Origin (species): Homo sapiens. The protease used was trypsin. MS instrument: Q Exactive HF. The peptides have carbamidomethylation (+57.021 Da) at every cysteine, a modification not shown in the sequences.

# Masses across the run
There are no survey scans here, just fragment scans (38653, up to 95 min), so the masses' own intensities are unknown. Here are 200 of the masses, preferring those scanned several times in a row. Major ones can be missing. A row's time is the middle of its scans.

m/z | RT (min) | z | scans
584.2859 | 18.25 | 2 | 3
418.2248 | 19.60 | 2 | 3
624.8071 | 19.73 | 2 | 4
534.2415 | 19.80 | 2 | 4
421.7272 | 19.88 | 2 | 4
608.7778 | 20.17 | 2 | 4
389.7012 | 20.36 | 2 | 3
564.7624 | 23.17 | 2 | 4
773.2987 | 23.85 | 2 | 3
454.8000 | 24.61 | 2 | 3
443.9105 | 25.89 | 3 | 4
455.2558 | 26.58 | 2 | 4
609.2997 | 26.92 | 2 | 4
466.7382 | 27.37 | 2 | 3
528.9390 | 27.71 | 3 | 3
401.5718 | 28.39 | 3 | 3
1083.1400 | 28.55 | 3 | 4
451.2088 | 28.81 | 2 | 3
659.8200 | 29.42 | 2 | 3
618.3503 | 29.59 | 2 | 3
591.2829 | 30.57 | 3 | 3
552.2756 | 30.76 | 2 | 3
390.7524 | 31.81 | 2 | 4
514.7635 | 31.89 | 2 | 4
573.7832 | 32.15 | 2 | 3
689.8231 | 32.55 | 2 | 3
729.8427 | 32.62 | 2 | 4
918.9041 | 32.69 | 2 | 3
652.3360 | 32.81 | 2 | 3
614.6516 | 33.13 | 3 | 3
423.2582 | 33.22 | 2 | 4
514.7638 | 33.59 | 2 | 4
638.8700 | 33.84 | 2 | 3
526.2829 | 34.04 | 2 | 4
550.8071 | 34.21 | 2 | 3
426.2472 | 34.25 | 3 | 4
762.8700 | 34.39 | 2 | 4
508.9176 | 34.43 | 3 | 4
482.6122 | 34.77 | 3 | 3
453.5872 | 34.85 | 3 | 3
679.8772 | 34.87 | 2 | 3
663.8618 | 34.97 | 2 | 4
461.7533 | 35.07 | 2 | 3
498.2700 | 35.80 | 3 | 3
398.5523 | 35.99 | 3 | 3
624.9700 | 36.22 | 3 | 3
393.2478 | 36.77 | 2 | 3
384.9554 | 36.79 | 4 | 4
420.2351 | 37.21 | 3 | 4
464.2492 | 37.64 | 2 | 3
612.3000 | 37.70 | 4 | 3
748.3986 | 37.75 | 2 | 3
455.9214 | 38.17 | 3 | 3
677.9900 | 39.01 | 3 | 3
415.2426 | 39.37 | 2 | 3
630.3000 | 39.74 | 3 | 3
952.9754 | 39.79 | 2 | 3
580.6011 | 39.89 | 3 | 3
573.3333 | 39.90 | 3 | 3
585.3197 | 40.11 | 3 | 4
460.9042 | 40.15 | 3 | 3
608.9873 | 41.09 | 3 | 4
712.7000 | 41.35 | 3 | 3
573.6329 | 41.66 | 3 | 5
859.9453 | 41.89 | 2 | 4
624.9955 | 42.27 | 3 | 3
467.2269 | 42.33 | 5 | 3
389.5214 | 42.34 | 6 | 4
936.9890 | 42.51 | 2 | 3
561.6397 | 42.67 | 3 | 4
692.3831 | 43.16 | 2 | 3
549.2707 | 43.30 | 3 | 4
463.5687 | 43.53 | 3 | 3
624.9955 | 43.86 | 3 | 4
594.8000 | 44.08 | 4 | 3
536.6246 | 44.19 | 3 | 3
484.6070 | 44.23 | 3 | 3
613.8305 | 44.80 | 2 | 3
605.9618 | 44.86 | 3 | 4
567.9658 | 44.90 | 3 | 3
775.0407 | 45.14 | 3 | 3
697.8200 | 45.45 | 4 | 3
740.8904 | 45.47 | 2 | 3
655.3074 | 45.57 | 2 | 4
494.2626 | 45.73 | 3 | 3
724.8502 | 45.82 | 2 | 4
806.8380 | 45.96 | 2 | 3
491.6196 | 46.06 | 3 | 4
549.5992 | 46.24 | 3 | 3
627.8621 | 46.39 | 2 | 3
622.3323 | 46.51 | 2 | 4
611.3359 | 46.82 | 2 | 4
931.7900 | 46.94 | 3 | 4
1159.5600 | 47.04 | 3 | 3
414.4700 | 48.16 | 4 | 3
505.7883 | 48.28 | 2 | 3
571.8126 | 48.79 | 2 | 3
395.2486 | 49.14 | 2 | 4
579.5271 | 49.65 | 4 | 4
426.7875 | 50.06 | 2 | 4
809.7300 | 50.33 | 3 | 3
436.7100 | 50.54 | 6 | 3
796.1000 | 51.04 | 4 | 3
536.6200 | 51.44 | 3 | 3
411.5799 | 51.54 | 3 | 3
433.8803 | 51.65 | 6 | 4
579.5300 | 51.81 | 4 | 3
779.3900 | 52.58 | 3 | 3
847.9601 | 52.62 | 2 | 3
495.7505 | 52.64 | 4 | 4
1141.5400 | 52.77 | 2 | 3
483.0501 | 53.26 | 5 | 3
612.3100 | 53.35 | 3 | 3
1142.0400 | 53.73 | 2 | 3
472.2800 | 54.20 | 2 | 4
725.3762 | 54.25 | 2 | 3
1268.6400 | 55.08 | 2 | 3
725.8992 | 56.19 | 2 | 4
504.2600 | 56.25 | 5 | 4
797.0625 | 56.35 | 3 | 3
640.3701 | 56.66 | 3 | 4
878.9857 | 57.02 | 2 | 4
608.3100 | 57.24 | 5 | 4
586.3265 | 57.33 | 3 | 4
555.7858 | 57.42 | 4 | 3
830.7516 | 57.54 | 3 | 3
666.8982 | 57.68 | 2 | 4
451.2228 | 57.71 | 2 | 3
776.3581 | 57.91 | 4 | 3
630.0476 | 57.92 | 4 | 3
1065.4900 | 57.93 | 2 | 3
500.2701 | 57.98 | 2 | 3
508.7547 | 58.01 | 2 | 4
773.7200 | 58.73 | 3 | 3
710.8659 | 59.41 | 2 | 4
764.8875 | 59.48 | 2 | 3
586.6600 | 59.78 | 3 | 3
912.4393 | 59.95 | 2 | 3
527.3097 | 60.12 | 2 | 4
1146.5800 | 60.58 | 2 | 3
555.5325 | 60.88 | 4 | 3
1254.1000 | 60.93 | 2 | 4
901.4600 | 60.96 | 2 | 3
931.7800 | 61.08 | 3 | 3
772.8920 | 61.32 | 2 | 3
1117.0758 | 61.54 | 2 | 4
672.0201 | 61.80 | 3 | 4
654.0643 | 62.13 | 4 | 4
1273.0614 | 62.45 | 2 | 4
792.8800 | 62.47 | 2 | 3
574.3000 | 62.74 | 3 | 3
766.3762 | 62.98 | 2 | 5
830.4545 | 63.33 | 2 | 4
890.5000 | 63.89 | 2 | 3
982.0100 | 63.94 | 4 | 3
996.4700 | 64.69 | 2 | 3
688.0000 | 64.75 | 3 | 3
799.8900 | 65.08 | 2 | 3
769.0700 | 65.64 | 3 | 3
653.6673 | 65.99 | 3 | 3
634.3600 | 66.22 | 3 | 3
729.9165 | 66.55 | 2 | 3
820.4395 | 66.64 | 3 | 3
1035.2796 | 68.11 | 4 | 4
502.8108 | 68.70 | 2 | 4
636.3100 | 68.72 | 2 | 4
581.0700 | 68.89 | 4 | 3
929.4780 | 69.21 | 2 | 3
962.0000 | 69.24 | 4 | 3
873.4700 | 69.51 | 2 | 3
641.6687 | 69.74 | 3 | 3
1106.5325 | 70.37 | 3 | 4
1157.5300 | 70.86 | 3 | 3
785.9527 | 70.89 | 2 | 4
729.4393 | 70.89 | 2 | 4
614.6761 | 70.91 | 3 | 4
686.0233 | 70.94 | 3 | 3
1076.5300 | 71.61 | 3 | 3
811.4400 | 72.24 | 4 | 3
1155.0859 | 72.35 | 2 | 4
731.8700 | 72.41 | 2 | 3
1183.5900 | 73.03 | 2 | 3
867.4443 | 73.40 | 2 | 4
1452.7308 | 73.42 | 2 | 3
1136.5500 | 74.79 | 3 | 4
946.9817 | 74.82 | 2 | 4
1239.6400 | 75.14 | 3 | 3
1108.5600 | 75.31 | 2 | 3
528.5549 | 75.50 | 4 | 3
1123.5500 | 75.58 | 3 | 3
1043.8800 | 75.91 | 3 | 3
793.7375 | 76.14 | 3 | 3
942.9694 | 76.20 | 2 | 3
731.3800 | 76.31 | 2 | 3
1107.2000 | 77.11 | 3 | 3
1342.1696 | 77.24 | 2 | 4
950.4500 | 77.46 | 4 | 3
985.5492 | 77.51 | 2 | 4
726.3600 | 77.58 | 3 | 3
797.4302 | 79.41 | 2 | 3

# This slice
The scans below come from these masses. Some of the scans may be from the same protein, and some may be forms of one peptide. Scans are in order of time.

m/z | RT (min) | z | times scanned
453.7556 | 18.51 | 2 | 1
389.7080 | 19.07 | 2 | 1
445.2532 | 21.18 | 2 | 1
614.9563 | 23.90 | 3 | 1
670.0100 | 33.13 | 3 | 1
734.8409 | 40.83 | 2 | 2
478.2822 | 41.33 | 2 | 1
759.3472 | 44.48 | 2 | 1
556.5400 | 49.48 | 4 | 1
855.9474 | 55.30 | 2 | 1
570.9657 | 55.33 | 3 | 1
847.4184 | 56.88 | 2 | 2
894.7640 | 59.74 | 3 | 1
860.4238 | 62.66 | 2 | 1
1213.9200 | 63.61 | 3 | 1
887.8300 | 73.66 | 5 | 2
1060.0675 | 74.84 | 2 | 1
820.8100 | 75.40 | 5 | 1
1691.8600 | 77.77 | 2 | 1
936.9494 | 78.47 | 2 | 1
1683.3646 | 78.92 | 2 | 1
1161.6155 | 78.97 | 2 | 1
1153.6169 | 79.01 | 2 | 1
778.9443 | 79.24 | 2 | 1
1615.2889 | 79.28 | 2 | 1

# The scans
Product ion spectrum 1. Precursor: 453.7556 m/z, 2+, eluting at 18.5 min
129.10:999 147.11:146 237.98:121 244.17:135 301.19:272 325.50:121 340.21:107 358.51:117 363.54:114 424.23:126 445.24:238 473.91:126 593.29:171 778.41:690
Identified fragments:
* 147.11 = y1+ +K
* 244.17 = y2+ +P
* 301.19 = y3+ +G
* 593.29 = y5+ +YE
* 778.41 = y7+ +GK
* 129.10 = y1-H2O+
* 445.24 = p-NH3++
Best candidate: KGKYEGPK
Chance of being right: 0.99
Close rivals: nothing close
From: 5'-nucleotidase domain-containing protein 1 (NT5DC1, Q5TFE4)

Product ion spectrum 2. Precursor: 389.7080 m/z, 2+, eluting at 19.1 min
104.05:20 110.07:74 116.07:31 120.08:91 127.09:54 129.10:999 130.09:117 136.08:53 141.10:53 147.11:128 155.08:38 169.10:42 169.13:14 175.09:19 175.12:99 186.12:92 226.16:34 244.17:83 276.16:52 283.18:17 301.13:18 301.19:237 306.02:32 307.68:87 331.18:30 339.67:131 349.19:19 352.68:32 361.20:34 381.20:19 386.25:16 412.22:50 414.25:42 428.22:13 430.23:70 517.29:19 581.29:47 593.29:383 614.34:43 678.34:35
Against scan 1, the neutral mass is about 128.10 Da lighter. The peaks in common include that scan's y1+, y2+, y3+ and y5+.
Identified fragments:
* 147.11 = y1+ +K
* 244.17 = y2+ +P
* 301.19 = y3+ +G
* 430.23 = y4+ +E
* 593.29 = y5+ +Y
* 361.20 = y6++ +K
* 186.12 = b2+ +GK
* 349.19 = b3+ +Y
* 129.10 = y1-H2O+
* 130.09 = y1-NH3+
* 226.16 = y2-H2O+
* 283.18 = y3-H2O+
* 412.22 = y4-H2O+
* 352.68 = y6-NH3++
* 169.10 = b2-NH3+
* 331.18 = b3-H2O+
* 381.20 = p-NH3++
* 127.09 = internal GP-CO
* 155.08 = internal GP
* 136.08 = imm. Y
Best candidate: GKYEGPK
Chance of being right: 0.99
Close rivals: nothing close
From: 5'-nucleotidase domain-containing protein 1 (NT5DC1, Q5TFE4)

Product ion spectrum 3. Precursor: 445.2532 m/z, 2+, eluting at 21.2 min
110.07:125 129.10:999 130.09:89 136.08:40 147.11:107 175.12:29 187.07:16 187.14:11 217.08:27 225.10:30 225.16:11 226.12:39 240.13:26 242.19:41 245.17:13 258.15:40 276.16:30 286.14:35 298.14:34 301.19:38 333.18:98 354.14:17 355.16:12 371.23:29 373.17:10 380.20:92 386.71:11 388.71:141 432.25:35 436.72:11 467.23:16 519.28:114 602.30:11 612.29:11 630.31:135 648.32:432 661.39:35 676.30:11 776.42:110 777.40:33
Identified fragments:
* 147.11 = y1+ +K
* 276.16 = y2+ +E
* 333.18 = y3+ +G
* 432.25 = y4+ +V
* 519.28 = y5+ +S
* 648.32 = y6+ +E
* 776.42 = y7+ +K
* 388.71 = y7++
* 242.19 = b2+ +LK
* 371.23 = b3+ +E
* 129.10 = y1-H2O+
* 130.09 = y1-NH3+
* 258.15 = y2-H2O+
* 630.31 = y6-H2O+
* 380.20 = y7-NH3++
* 225.16 = b2-NH3+
* 187.07 = internal GE
* 217.08 = internal ES
* 286.14 = internal VGE
* 373.17 = internal ESVG
Best candidate: LKESVGEK
Chance of being right: 0.99
Close rivals: nothing close
From: UBX domain-containing protein 6 (UBXN6, Q9BZV1)

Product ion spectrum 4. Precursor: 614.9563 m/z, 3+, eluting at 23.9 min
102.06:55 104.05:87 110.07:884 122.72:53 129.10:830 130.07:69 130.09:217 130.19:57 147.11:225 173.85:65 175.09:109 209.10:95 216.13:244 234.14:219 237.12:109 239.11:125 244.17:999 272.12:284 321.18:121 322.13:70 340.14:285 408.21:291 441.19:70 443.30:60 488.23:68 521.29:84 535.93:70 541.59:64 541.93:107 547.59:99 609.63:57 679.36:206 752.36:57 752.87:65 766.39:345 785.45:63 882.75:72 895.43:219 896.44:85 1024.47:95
Identified fragments:
* 147.11 = y1+ +K
* 234.14 = y2+ +S
* 321.18 = y3+ +S
* 408.21 = y4+ +S
* 521.29 = y5+ +L
* 679.36 = y7+ +GT
* 766.39 = y8+ +S
* 895.43 = y9+ +E
* 1024.47 = y10+ +E
* 752.36 = y14++
* 547.59 = y15+++ +H
* 340.14 = b3+ +MAH
* 441.19 = b4+ +T
* 129.10 = y1-H2O+
* 130.09 = y1-NH3+
* 216.13 = y2-H2O+
* 322.13 = b3-H2O+
* 175.09 = a2+
* 209.10 = internal AH
* 239.11 = internal HT
* 102.06 = imm. E
* 104.05 = imm. M
* 110.07 = imm. H
* 752.87 = y14++ iso1
Best candidate: MAHTYSKEESGTLSSSK
Chance of being right: 0.99
Close rivals: nothing close
From: Ankyrin repeat and SAM domain-containing protein 4B (ANKS4B, Q8N8V4)

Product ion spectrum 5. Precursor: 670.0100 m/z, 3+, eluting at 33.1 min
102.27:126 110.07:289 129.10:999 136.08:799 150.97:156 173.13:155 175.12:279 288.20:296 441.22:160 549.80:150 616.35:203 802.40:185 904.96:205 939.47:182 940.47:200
Identified fragments:
* 175.12 = y1+ +R
* 288.20 = y2+ +I
* 616.35 = y5+ +QAE
* 802.40 = y7+ +AD
* 939.47 = y8+ +H
* 904.96 = y15++
* 940.47 = y16++ +A
* 110.07 = imm. H
Best candidate: KAEELIQQEHADQAEIR
Chance of being right: 0.90
Close rivals: nothing close
From: Interferon-induced protein with tetratricopeptide repeats 2 (IFIT2, P09913)

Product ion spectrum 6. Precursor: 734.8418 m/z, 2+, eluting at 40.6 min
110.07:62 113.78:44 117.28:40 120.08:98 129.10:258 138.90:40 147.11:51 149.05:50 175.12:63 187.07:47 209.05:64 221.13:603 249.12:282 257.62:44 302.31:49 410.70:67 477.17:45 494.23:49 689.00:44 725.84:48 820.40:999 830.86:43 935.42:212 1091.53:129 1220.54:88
Identified fragments:
* 175.12 = y1+ +R
* 494.23 = y4+ +TSM
* 820.40 = y7+ +PQT
* 410.70 = y7++
* 935.42 = y8+ +D
* 1091.53 = y10+ +GV
* 1220.54 = y11+ +E
* 249.12 = b2+ +TF
* 221.13 = a2+
* 725.84 = p-H2O++
* 187.07 = internal EG
* 120.08 = imm. F
Best candidate: TFEGVDPQTTSMR
Chance of being right: 0.99
Close rivals: nothing close
From: Rab GDP dissociation inhibitor alpha (GDI1, P31150)

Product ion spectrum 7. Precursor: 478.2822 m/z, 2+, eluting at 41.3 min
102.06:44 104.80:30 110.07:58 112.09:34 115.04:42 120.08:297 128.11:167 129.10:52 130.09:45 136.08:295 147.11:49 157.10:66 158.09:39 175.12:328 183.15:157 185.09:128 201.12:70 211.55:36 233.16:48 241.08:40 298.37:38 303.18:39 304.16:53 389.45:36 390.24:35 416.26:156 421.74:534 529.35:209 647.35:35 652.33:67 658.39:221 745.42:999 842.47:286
Identified fragments:
* 175.12 = y1+ +R
* 303.18 = y2+ +Q
* 416.26 = y3+ +L
* 529.35 = y4+ +L
* 658.39 = y5+ +E
* 745.42 = y6+ +S
* 842.47 = y7+ +P
* 421.74 = y7++
* 158.09 = y1-NH3+
* 183.15 = a2+
* 157.10 = internal PS-CO
* 185.09 = internal PS
* 102.06 = imm. E
* 112.09 = imm. R-NH3
Best candidate: LPSELLQR
Chance of being right: 0.99
Close rivals: nothing close
From: Ankyrin repeat and SAM domain-containing protein 4B (ANKS4B, Q8N8V4)

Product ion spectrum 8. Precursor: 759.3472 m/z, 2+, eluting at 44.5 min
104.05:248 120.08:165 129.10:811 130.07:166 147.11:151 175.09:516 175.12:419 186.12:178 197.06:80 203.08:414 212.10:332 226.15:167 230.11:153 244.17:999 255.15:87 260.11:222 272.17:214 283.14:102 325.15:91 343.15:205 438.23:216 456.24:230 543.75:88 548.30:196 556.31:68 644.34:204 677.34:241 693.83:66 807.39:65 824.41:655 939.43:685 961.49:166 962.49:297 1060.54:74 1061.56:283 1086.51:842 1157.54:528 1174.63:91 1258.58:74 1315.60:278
Identified fragments:
* 175.12 = y1+ +R
* 548.30 = y4+ +NMK
* 677.34 = y5+ +E
* 824.41 = y6+ +F
* 939.43 = y7+ +D
* 1086.51 = y8+ +F
* 543.75 = y8++
* 1157.54 = y9+ +A
* 1258.58 = y10+ +T
* 1315.60 = y11+ +G
* 693.83 = y12++ +A
* 203.08 = b2+ +MA
* 260.11 = b3+ +G
* 807.39 = y6-NH3+
* 175.09 = a2+
* 212.10 = internal AGT-H2O
* 230.11 = internal AGT
* 104.05 = imm. M
* 120.08 = imm. F
Best candidate: MAGTAFDFENMKR
Chance of being right: 0.99
Close rivals: nothing close
From: Rab GDP dissociation inhibitor alpha (GDI1, P31150)

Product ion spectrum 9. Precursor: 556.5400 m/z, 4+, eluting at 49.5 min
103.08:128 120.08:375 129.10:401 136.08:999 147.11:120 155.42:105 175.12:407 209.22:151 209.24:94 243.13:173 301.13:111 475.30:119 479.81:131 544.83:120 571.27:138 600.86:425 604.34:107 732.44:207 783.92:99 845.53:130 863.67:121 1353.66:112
Identified fragments:
* 175.12 = y1+ +R
* 475.30 = y4+ +ATK
* 604.34 = y5+ +E
* 732.44 = y6+ +K
* 845.53 = y7+ +L
* 479.81 = y8++ +L
* 600.86 = y10++ +LE
* 301.13 = b2+ +YH
* 571.27 = b5+ +QAA
* 243.13 = internal LE
* 136.08 = imm. Y
Best candidate: YHQAASDSYLELLKEATKR
Chance of being right: 0.99
Close rivals: nothing close
From: Ankyrin repeat and SAM domain-containing protein 4B (ANKS4B, Q8N8V4)

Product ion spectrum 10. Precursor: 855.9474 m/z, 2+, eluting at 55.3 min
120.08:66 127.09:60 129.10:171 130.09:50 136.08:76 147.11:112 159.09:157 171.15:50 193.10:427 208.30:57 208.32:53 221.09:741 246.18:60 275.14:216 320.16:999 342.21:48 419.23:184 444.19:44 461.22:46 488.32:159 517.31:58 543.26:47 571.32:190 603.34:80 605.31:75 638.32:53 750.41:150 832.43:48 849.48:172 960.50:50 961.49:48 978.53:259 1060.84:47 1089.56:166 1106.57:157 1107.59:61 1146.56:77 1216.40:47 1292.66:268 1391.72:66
Identified fragments:
* 147.11 = y1+ +K
* 246.18 = y2+ +V
* 488.32 = y4+ +NK
* 603.34 = y5+ +D
* 750.41 = y6+ +F
* 849.48 = y7+ +V
* 978.53 = y8+ +E
* 1106.57 = y9+ +Q
* 1292.66 = y10+ +W
* 1391.72 = y11+ +V
* 221.09 = b2+ +GY
* 320.16 = b3+ +V
* 419.23 = b4+ +V
* 605.31 = b5+ +W
* 961.49 = b8+ +QEV
* 129.10 = y1-H2O+
* 130.09 = y1-NH3+
* 960.50 = y8-H2O+
* 1089.56 = y9-NH3+
* 638.32 = y10-NH3++
* 193.10 = a2+
* 342.21 = internal NKV
* 444.19 = internal WQE
* 120.08 = imm. F
* 136.08 = imm. Y
* 159.09 = imm. W
Best candidate: GYVVWQEVFDNKVK
Chance of being right: 0.99
Close rivals: nothing close
From: Beta-hexosaminidase subunit alpha (HEXA, P06865)

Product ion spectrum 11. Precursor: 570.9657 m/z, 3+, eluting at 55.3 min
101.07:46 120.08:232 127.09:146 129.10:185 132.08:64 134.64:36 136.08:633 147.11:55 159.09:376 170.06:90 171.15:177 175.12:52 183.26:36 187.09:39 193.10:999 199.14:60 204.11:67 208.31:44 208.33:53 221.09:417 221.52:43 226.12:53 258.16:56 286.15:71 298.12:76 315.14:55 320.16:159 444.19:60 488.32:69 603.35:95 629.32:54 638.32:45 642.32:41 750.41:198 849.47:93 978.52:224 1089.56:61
The same neutral mass as scan 10, at another charge and at about the same time. The peaks in common include that scan's b2+, b3+, y1+, y4+, y5+, y6+, y7+ and y8+.
Identified fragments:
* 147.11 = y1+ +K
* 488.32 = y4+ +NKV
* 603.35 = y5+ +D
* 750.41 = y6+ +F
* 849.47 = y7+ +V
* 978.52 = y8+ +E
* 221.09 = b2+ +GY
* 320.16 = b3+ +V
* 129.10 = y1-H2O+
* 1089.56 = y9-NH3+
* 638.32 = y10-NH3++
* 193.10 = a2+
* 171.15 = internal VV-CO
* 199.14 = internal VV
* 286.15 = internal VW
* 315.14 = internal WQ
* 444.19 = internal WQE
* 101.07 = imm. Q
* 120.08 = imm. F
* 136.08 = imm. Y
* 159.09 = imm. W
Best candidate: GYVVWQEVFDNKVK
Chance of being right: 0.99
Close rivals: nothing close
From: Beta-hexosaminidase subunit alpha (HEXA, P06865)

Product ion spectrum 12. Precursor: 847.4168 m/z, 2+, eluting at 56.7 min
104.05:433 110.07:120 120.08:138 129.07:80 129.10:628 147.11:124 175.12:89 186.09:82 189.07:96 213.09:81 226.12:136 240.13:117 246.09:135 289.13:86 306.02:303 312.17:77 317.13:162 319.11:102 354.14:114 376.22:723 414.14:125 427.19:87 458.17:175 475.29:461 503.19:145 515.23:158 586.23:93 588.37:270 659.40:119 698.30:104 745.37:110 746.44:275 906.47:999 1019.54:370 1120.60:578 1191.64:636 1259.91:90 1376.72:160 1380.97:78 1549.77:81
Identified fragments:
* 147.11 = y1+ +K
* 376.22 = y4+ +SAA
* 475.29 = y5+ +V
* 588.37 = y6+ +I
* 659.40 = y7+ +A
* 746.44 = y8+ +S
* 906.47 = y9+ +C
* 1019.54 = y10+ +I
* 1120.60 = y11+ +T
* 1191.64 = y12+ +A
* 1376.72 = y15+ +GGA
* 503.19 = b6+
* 129.10 = y1-H2O+
* 745.37 = y16-H2O++
* 414.14 = b5-H2O+
* 129.07 = internal GA
* 186.09 = internal GGA
* 189.07 = internal MG
* 246.09 = internal MGG
* 317.13 = internal MGGA
* 319.11 = internal CSA
* 104.05 = imm. M
Best candidate: ADMGGAATICSAIVSAAK
Chance of being right: 0.99
Close rivals: nothing close
From: Cytosol aminopeptidase (LAP3, P28838)

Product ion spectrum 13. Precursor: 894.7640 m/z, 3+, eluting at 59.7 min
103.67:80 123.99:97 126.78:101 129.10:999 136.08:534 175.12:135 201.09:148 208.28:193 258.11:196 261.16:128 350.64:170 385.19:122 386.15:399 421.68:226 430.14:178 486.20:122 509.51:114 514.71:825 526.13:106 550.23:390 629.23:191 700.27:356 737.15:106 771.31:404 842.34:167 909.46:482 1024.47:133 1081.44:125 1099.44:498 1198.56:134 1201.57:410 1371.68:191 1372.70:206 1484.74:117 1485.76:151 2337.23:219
Identified fragments:
* 909.46 = y7+
* 1201.57 = y9+ +YE
* 1371.68 = y11+ +GL
* 430.14 = b4+
* 629.23 = b6+ +AQ
* 700.27 = b7+ +A
* 771.31 = b8+ +A
* 842.34 = b9+ +A
* 1099.44 = b12+ +EGA
* 129.10 = y1-H2O+
* 1081.44 = b12-H2O+
* 258.11 = internal AEG
* 136.08 = imm. Y
Best candidate: PCGDAQAAAEGAVLGLYEYDDLKQK
Chance of being right: 0.90
Close rivals: nothing close
From: Cytosol aminopeptidase (LAP3, P28838)

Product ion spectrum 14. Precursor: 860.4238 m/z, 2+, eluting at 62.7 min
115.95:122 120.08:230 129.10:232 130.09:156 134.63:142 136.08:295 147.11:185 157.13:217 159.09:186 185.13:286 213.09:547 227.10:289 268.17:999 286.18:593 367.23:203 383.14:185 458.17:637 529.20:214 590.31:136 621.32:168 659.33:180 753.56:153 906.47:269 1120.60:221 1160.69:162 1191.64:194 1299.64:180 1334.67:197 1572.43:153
Identified fragments:
* 147.11 = y1+ +K
* 906.47 = y9+
* 1120.60 = y11+ +TI
* 1191.64 = y12+ +A
* 213.09 = b2+ +[Delta:H(2)C(2)]-AD
* 458.17 = b5+ +MGG
* 529.20 = b6+ +A
* 129.10 = y1-H2O+
* 130.09 = y1-NH3+
* 383.14 = b4-H2O+
* 268.17 = internal ATI-H2O
* 286.18 = internal ATI
Best candidate: [Delta:H(2)C(2)]-ADMGGAATICSAIVSAAK
Chance of being right: 0.40
Close rivals: nothing close
From: Cytosol aminopeptidase (LAP3, P28838), if the peptide is right

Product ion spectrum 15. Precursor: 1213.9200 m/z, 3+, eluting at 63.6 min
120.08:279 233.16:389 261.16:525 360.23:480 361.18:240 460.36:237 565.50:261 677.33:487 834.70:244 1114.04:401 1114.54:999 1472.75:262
Identified fragments:
* 677.33 = y11++
* 1114.04 = y19++
* 261.16 = b2+ +FL
* 360.23 = b3+ +V
* 233.16 = a2+
* 120.08 = imm. F
* 1114.54 = y19++ iso1
Best candidate: FLVFVANFDENDPKTFEGVDPQTTSMRDVYR isolated at M+2
Chance of being right: 0.50
Close rivals: nothing close
From: Rab GDP dissociation inhibitor alpha (GDI1, P31150), if the peptide is right

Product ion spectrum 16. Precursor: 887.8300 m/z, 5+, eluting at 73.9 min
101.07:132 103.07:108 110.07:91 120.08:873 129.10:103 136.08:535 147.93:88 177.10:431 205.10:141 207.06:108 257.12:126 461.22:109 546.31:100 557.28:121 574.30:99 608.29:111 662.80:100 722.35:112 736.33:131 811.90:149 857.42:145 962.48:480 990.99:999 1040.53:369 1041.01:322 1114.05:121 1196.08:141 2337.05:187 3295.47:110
Identified fragments: no ion series assigned
Best candidate: unidentified

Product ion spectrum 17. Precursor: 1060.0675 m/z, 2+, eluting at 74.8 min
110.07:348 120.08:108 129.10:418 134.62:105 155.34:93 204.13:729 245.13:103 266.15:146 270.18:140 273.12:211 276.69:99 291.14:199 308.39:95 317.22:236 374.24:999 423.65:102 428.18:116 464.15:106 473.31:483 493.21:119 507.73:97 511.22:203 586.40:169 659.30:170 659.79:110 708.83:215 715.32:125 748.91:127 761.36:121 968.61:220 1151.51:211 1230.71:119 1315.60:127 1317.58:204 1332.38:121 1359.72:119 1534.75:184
Identified fragments:
* 204.13 = y2+ +GK
* 317.22 = y3+ +L
* 374.24 = y4+ +G
* 473.31 = y5+ +V
* 586.40 = y6+ +L
* 968.61 = y10+
* 1230.71 = y12+ +DF
* 291.14 = b2+ +[Acetyl]-TF
* 511.22 = b4+ +YG
* 761.36 = b6+ +LH
* 1151.51 = b9+ +QDF
* 129.10 = y1-H2O+
* 273.12 = b2-H2O+
* 493.21 = b4-H2O+
* 1317.58 = b11-H2O+
* 659.30 = b11-H2O++
* 659.79 = b11-NH3++
* 708.83 = b12-H2O++
* 245.13 = internal FP
* 270.18 = internal LVG
* 110.07 = imm. H
* 120.08 = imm. F
Best candidate: [Acetyl]-TFYGLHQDFPSVVLVGLGK
Chance of being right: 0.90
Close rivals: nothing close
From: Cytosol aminopeptidase (LAP3, P28838)

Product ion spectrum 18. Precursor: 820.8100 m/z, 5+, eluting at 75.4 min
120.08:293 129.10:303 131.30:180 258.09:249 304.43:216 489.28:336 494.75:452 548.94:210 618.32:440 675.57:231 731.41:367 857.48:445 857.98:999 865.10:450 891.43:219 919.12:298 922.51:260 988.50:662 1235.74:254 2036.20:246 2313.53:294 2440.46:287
Identified fragments:
* 489.28 = y4+
* 618.32 = y5+ +E
* 731.41 = y6+ +L
* 891.43 = y7+ +C
* 988.50 = y8+ +P
* 494.75 = y8++
* 548.94 = b15+++
* 919.12 = b24+++
* 258.09 = internal PC
* 120.08 = imm. F
Best candidate: KFDLGQDVIDFTGHALALYRTDDYLDQPCLETVNR isolated at M+1
Chance of being right: 0.55
Close rivals: nothing close
From: Rab GDP dissociation inhibitor alpha (GDI1, P31150), if the peptide is right

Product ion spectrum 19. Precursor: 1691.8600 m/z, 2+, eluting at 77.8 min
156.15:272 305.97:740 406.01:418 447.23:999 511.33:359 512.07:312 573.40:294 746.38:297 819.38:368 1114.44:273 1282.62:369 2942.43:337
Identified fragments:
* 447.23 = y3+ +WNK
* 1282.62 = y10+
* 2942.43 = y29+
Best candidate: VILNAATLTGAM[Oxidation]DVALGSGATGVFTNSSWLWNK isolated at M+1
Chance of being right: 0.55
Close rivals: nothing close
From: Cytosol aminopeptidase (LAP3, P28838), if the peptide is right

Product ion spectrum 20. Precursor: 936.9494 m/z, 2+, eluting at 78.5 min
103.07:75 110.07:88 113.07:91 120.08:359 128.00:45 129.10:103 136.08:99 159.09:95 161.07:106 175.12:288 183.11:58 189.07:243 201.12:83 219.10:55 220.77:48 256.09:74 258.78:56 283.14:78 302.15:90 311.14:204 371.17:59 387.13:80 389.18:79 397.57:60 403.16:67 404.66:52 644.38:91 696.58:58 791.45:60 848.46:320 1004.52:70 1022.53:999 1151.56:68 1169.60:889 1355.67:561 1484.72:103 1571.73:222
Identified fragments:
* 175.12 = y1+ +R
* 644.38 = y5+
* 791.45 = y6+ +F
* 848.46 = y7+ +G
* 1022.53 = y9+ +SS
* 1169.60 = y10+ +F
* 1355.67 = y11+ +W
* 1484.72 = y12+ +E
* 1571.73 = y13+ +S
* 189.07 = b2+ +GM
* 302.15 = b3+ +L
* 389.18 = b4+ +S
* 1004.52 = y9-H2O+
* 1151.56 = y10-H2O+
* 371.17 = b4-H2O+
* 161.07 = a2+
* 183.11 = internal LS-H2O
* 201.12 = internal LS
* 403.16 = internal SEW
* 120.08 = imm. F
* 159.09 = imm. W
Best candidate: GMLSEWFSSGFLNLER
Chance of being right: 0.99
Close rivals: nothing close
From: Malonyl-CoA decarboxylase, mitochondrial (MLYCD, O95822)

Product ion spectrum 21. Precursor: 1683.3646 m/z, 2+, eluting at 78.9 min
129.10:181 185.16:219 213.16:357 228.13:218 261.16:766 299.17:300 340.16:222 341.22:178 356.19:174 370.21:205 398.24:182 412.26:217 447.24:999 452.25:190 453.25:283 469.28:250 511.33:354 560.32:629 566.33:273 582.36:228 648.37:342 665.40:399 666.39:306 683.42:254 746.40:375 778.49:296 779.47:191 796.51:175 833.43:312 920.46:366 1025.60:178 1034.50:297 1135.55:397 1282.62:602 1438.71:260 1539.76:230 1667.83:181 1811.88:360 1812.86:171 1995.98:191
Identified fragments:
* 261.16 = y2+ +NK
* 447.24 = y3+ +W
* 560.32 = y4+ +L
* 746.40 = y5+ +W
* 833.43 = y6+ +S
* 920.46 = y7+ +S
* 1034.50 = y8+ +N
* 1135.55 = y9+ +T
* 1282.62 = y10+ +F
* 1438.71 = y12+ +GV
* 1539.76 = y13+ +T
* 1667.83 = y15+ +GA
* 1811.88 = y17+ +GS
* 1995.98 = y19+ +AL
* 213.16 = b2+ +VI
* 511.33 = b5+ +LNA
* 582.36 = b6+ +A
* 683.42 = b7+ +T
* 1025.60 = b11+
* 129.10 = y1-H2O+
* 665.40 = b7-H2O+
* 666.39 = b7-NH3+
* 778.49 = b8-H2O+
* 779.47 = b8-NH3+
* 185.16 = a2+
* 228.13 = internal LN
* 299.17 = internal LNA
* 341.22 = internal ILN
* 370.21 = internal LNAA
* 412.26 = internal ILNA
Best candidate: VILNAATLTGAMDVALGSGATGVFTNSSWLWNK
Chance of being right: 0.99
Close rivals: nothing close
From: Cytosol aminopeptidase (LAP3, P28838)

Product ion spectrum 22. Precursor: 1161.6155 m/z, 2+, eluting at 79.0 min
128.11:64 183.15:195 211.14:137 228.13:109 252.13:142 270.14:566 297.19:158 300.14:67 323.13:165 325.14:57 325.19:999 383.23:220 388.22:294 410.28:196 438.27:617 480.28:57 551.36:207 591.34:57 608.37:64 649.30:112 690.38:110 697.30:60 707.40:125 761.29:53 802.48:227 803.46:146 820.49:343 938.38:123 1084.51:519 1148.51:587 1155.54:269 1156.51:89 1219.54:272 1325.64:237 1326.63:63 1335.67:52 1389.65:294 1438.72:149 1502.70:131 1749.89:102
Identified fragments:
* 388.22 = y4+
* 649.30 = y6+ +NM[Oxidation]
* 938.38 = y8+ +CE
* 1148.51 = y10+ +PL
* 1219.54 = y11+ +A
* 1389.65 = y13+ +GL
* 270.14 = b2+ +[Acetyl]-LN
* 383.23 = b3+ +L
* 480.28 = b4+ +P
* 707.40 = b6+ +IN
* 820.49 = b7+ +I
* 1084.51 = y10-CH4SO+
* 1155.54 = y11-CH4SO+
* 1325.64 = y13-CH4SO+
* 252.13 = b2-H2O+
* 690.38 = b6-NH3+
* 802.48 = b7-H2O+
* 803.46 = b7-NH3+
* 128.11 = a1+
* 183.15 = internal LP-CO
* 211.14 = internal LP
* 228.13 = internal NL
* 325.19 = internal NLP
* 438.27 = internal NLPI
* 551.36 = internal PINII
* 608.37 = internal PINIIG
* 761.29 = internal PLCENM[Oxidation]
Best candidate: [Acetyl]-LNLPINIIGLAPLCENM[Oxidation]PSGK
Chance of being right: 0.55
Close rivals: nothing close
From: Cytosol aminopeptidase (LAP3, P28838), if the peptide is right

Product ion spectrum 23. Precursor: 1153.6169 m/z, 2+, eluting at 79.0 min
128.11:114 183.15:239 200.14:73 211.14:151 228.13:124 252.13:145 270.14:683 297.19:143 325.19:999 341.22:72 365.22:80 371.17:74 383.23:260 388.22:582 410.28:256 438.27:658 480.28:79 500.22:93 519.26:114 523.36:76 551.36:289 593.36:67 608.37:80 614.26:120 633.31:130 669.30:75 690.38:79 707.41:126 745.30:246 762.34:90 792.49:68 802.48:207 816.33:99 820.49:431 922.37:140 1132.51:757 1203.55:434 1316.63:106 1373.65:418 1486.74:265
Identified fragments:
* 388.22 = y4+
* 519.26 = y5+ +M
* 633.31 = y6+ +N
* 762.34 = y7+ +E
* 922.37 = y8+ +C
* 1132.51 = y10+ +PL
* 1203.55 = y11+ +A
* 1316.63 = y12+ +L
* 1373.65 = y13+ +G
* 1486.74 = y14+ +I
* 270.14 = b2+ +[Acetyl]-LN
* 383.23 = b3+ +L
* 480.28 = b4+ +P
* 593.36 = b5+ +I
* 707.41 = b6+ +N
* 820.49 = b7+ +I
* 252.13 = b2-H2O+
* 365.22 = b3-H2O+
* 690.38 = b6-NH3+
* 802.48 = b7-H2O+
* 128.11 = a1+
* 792.49 = a7+
* 183.15 = internal LP-CO
* 200.14 = internal NL-CO
* 211.14 = internal LP
* 228.13 = internal NL
* 325.19 = internal NLP
* 341.22 = internal INI
* 371.17 = internal PLC
* 438.27 = internal NLPI
* 500.22 = internal PLCE
* 551.36 = internal PINII
* 608.37 = internal PINIIG
* 614.26 = internal PLCEN
* 745.30 = internal PLCENM
Best candidate: [Acetyl]-LNLPINIIGLAPLCENMPSGK
Chance of being right: 0.70
Close rivals: nothing close
From: Cytosol aminopeptidase (LAP3, P28838), if the peptide is right

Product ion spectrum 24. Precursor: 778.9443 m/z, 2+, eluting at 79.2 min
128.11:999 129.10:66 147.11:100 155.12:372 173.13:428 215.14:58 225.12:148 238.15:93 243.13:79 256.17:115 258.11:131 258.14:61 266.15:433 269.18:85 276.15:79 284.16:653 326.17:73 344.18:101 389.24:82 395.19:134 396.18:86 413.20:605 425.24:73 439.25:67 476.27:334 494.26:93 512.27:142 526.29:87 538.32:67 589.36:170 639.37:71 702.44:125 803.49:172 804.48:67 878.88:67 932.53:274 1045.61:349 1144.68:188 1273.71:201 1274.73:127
Identified fragments:
* 147.11 = y1+ +K
* 276.15 = y2+ +E
* 389.24 = y3+ +L
* 476.27 = y4+ +S
* 589.36 = y5+ +L
* 702.44 = y6+ +L
* 803.49 = y7+ +T
* 932.53 = y8+ +E
* 1045.61 = y9+ +I
* 1144.68 = y10+ +V
* 1273.71 = y11+ +E
* 284.16 = b2+ +[Acetyl]-LQ
* 413.20 = b3+ +E
* 512.27 = b4+ +V
* 129.10 = y1-H2O+
* 258.14 = y2-H2O+
* 266.15 = b2-H2O+
* 395.19 = b3-H2O+
* 396.18 = b3-NH3+
* 494.26 = b4-H2O+
* 128.11 = a1+
* 256.17 = a2+
* 215.14 = internal TL
* 225.12 = internal IE-H2O
* 243.13 = internal IE
* 258.11 = internal QE
* 326.17 = internal IET-H2O
* 344.18 = internal IET
Best candidate: [Acetyl]-LQEVIETLLSLEK
Chance of being right: 0.75
Close rivals: nothing close
From: 26S proteasome non-ATPase regulatory subunit 12 (PSMD12, O00232), if the peptide is right

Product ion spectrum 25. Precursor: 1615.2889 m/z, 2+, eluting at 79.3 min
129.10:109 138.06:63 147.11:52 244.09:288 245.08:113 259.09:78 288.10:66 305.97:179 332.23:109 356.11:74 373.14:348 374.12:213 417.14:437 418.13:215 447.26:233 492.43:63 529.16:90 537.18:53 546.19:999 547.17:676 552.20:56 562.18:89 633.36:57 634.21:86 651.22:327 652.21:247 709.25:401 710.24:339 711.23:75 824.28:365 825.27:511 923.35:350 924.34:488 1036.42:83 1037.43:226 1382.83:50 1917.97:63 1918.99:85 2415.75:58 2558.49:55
Identified fragments:
* 147.11 = y1+ +K
* 332.23 = y3+ +GK
* 418.13 = b3+ +[Acetyl]-MDE
* 547.17 = b4+ +E
* 710.24 = b5+ +Y
* 825.27 = b6+ +D
* 924.34 = b7+ +V
* 1037.43 = b8+ +I
* 129.10 = y1-H2O+
* 529.16 = b4-H2O+
* 374.12 = internal DEE
* 537.18 = internal DEEY
Best candidate: [Acetyl]-MDEEYDVIVLGTGLTECILSGIM[Oxidation]SVNGKK
Chance of being right: 0.90
Close rivals: nothing close
From: Rab GDP dissociation inhibitor alpha (GDI1, P31150)

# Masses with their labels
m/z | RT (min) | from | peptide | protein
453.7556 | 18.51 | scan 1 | KGKYEGPK | NT5DC1
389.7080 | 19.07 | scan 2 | GKYEGPK | NT5DC1
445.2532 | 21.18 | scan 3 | LKESVGEK | UBXN6
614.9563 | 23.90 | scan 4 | MAHTYSKEESGTLSSSK | ANKS4B
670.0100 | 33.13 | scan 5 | KAEELIQQEHADQAEIR | IFIT2
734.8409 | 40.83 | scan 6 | TFEGVDPQTTSMR | GDI1
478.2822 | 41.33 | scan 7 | LPSELLQR | ANKS4B
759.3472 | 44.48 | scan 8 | MAGTAFDFENMKR | GDI1
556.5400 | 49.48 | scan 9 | YHQAASDSYLELLKEATKR | ANKS4B
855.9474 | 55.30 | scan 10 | GYVVWQEVFDNKVK | HEXA
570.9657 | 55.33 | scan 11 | GYVVWQEVFDNKVK | HEXA
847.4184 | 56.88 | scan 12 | ADMGGAATICSAIVSAAK | LAP3
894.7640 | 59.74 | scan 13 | PCGDAQAAAEGAVLGLYEYDDLKQK | LAP3
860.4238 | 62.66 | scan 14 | [Delta:H(2)C(2)]-ADMGGAATICSAIVSAAK (only a guess) | LAP3, if the peptide is right
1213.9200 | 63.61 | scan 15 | FLVFVANFDENDPKTFEGVDPQTTSMRDVYR isolated at M+2 (uncertain) | GDI1, if the peptide is right
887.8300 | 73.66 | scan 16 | unknown | -
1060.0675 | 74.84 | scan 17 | [Acetyl]-TFYGLHQDFPSVVLVGLGK | LAP3
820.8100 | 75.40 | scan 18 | KFDLGQDVIDFTGHALALYRTDDYLDQPCLETVNR isolated at M+1 (uncertain) | GDI1, if the peptide is right
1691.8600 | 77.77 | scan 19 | VILNAATLTGAM[Oxidation]DVALGSGATGVFTNSSWLWNK isolated at M+1 (uncertain) | LAP3, if the peptide is right
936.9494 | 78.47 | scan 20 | GMLSEWFSSGFLNLER | MLYCD
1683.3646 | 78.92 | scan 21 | VILNAATLTGAMDVALGSGATGVFTNSSWLWNK | LAP3
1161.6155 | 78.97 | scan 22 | [Acetyl]-LNLPINIIGLAPLCENM[Oxidation]PSGK (uncertain) | LAP3, if the peptide is right
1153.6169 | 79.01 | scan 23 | [Acetyl]-LNLPINIIGLAPLCENMPSGK (uncertain) | LAP3, if the peptide is right
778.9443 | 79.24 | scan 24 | [Acetyl]-LQEVIETLLSLEK (uncertain) | PSMD12, if the peptide is right
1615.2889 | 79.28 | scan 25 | [Acetyl]-MDEEYDVIVLGTGLTECILSGIM[Oxidation]SVNGKK | GDI1

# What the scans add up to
- Scans 1 and 2: 2 peptides of 5'-nucleotidase domain-containing protein 1 (NT5DC1, Q5TFE4). These scans cover residues 357-364 of its 455 residues.
- Scans 4, 7 and 9: 3 peptides of Ankyrin repeat and SAM domain-containing protein 4B (ANKS4B, Q8N8V4). These scans cover residues 5-23, 161-177 and 298-305 of its 417 residues.
- Scans 6, 8 and 25: 3 peptides of Rab GDP dissociation inhibitor alpha (GDI1, P31150). These scans cover residues 1-29, 157-169 and 424-436 of its 447 residues. Scans 15 and 18 may belong here too.
- Scans 12, 13, 17 and 21: 4 peptides of Cytosol aminopeptidase (LAP3, P28838). These scans cover residues 85-103, 144-168, 304-321 and 385-417 of its 519 residues. Scans 14, 19, 22 and 23 may belong here too.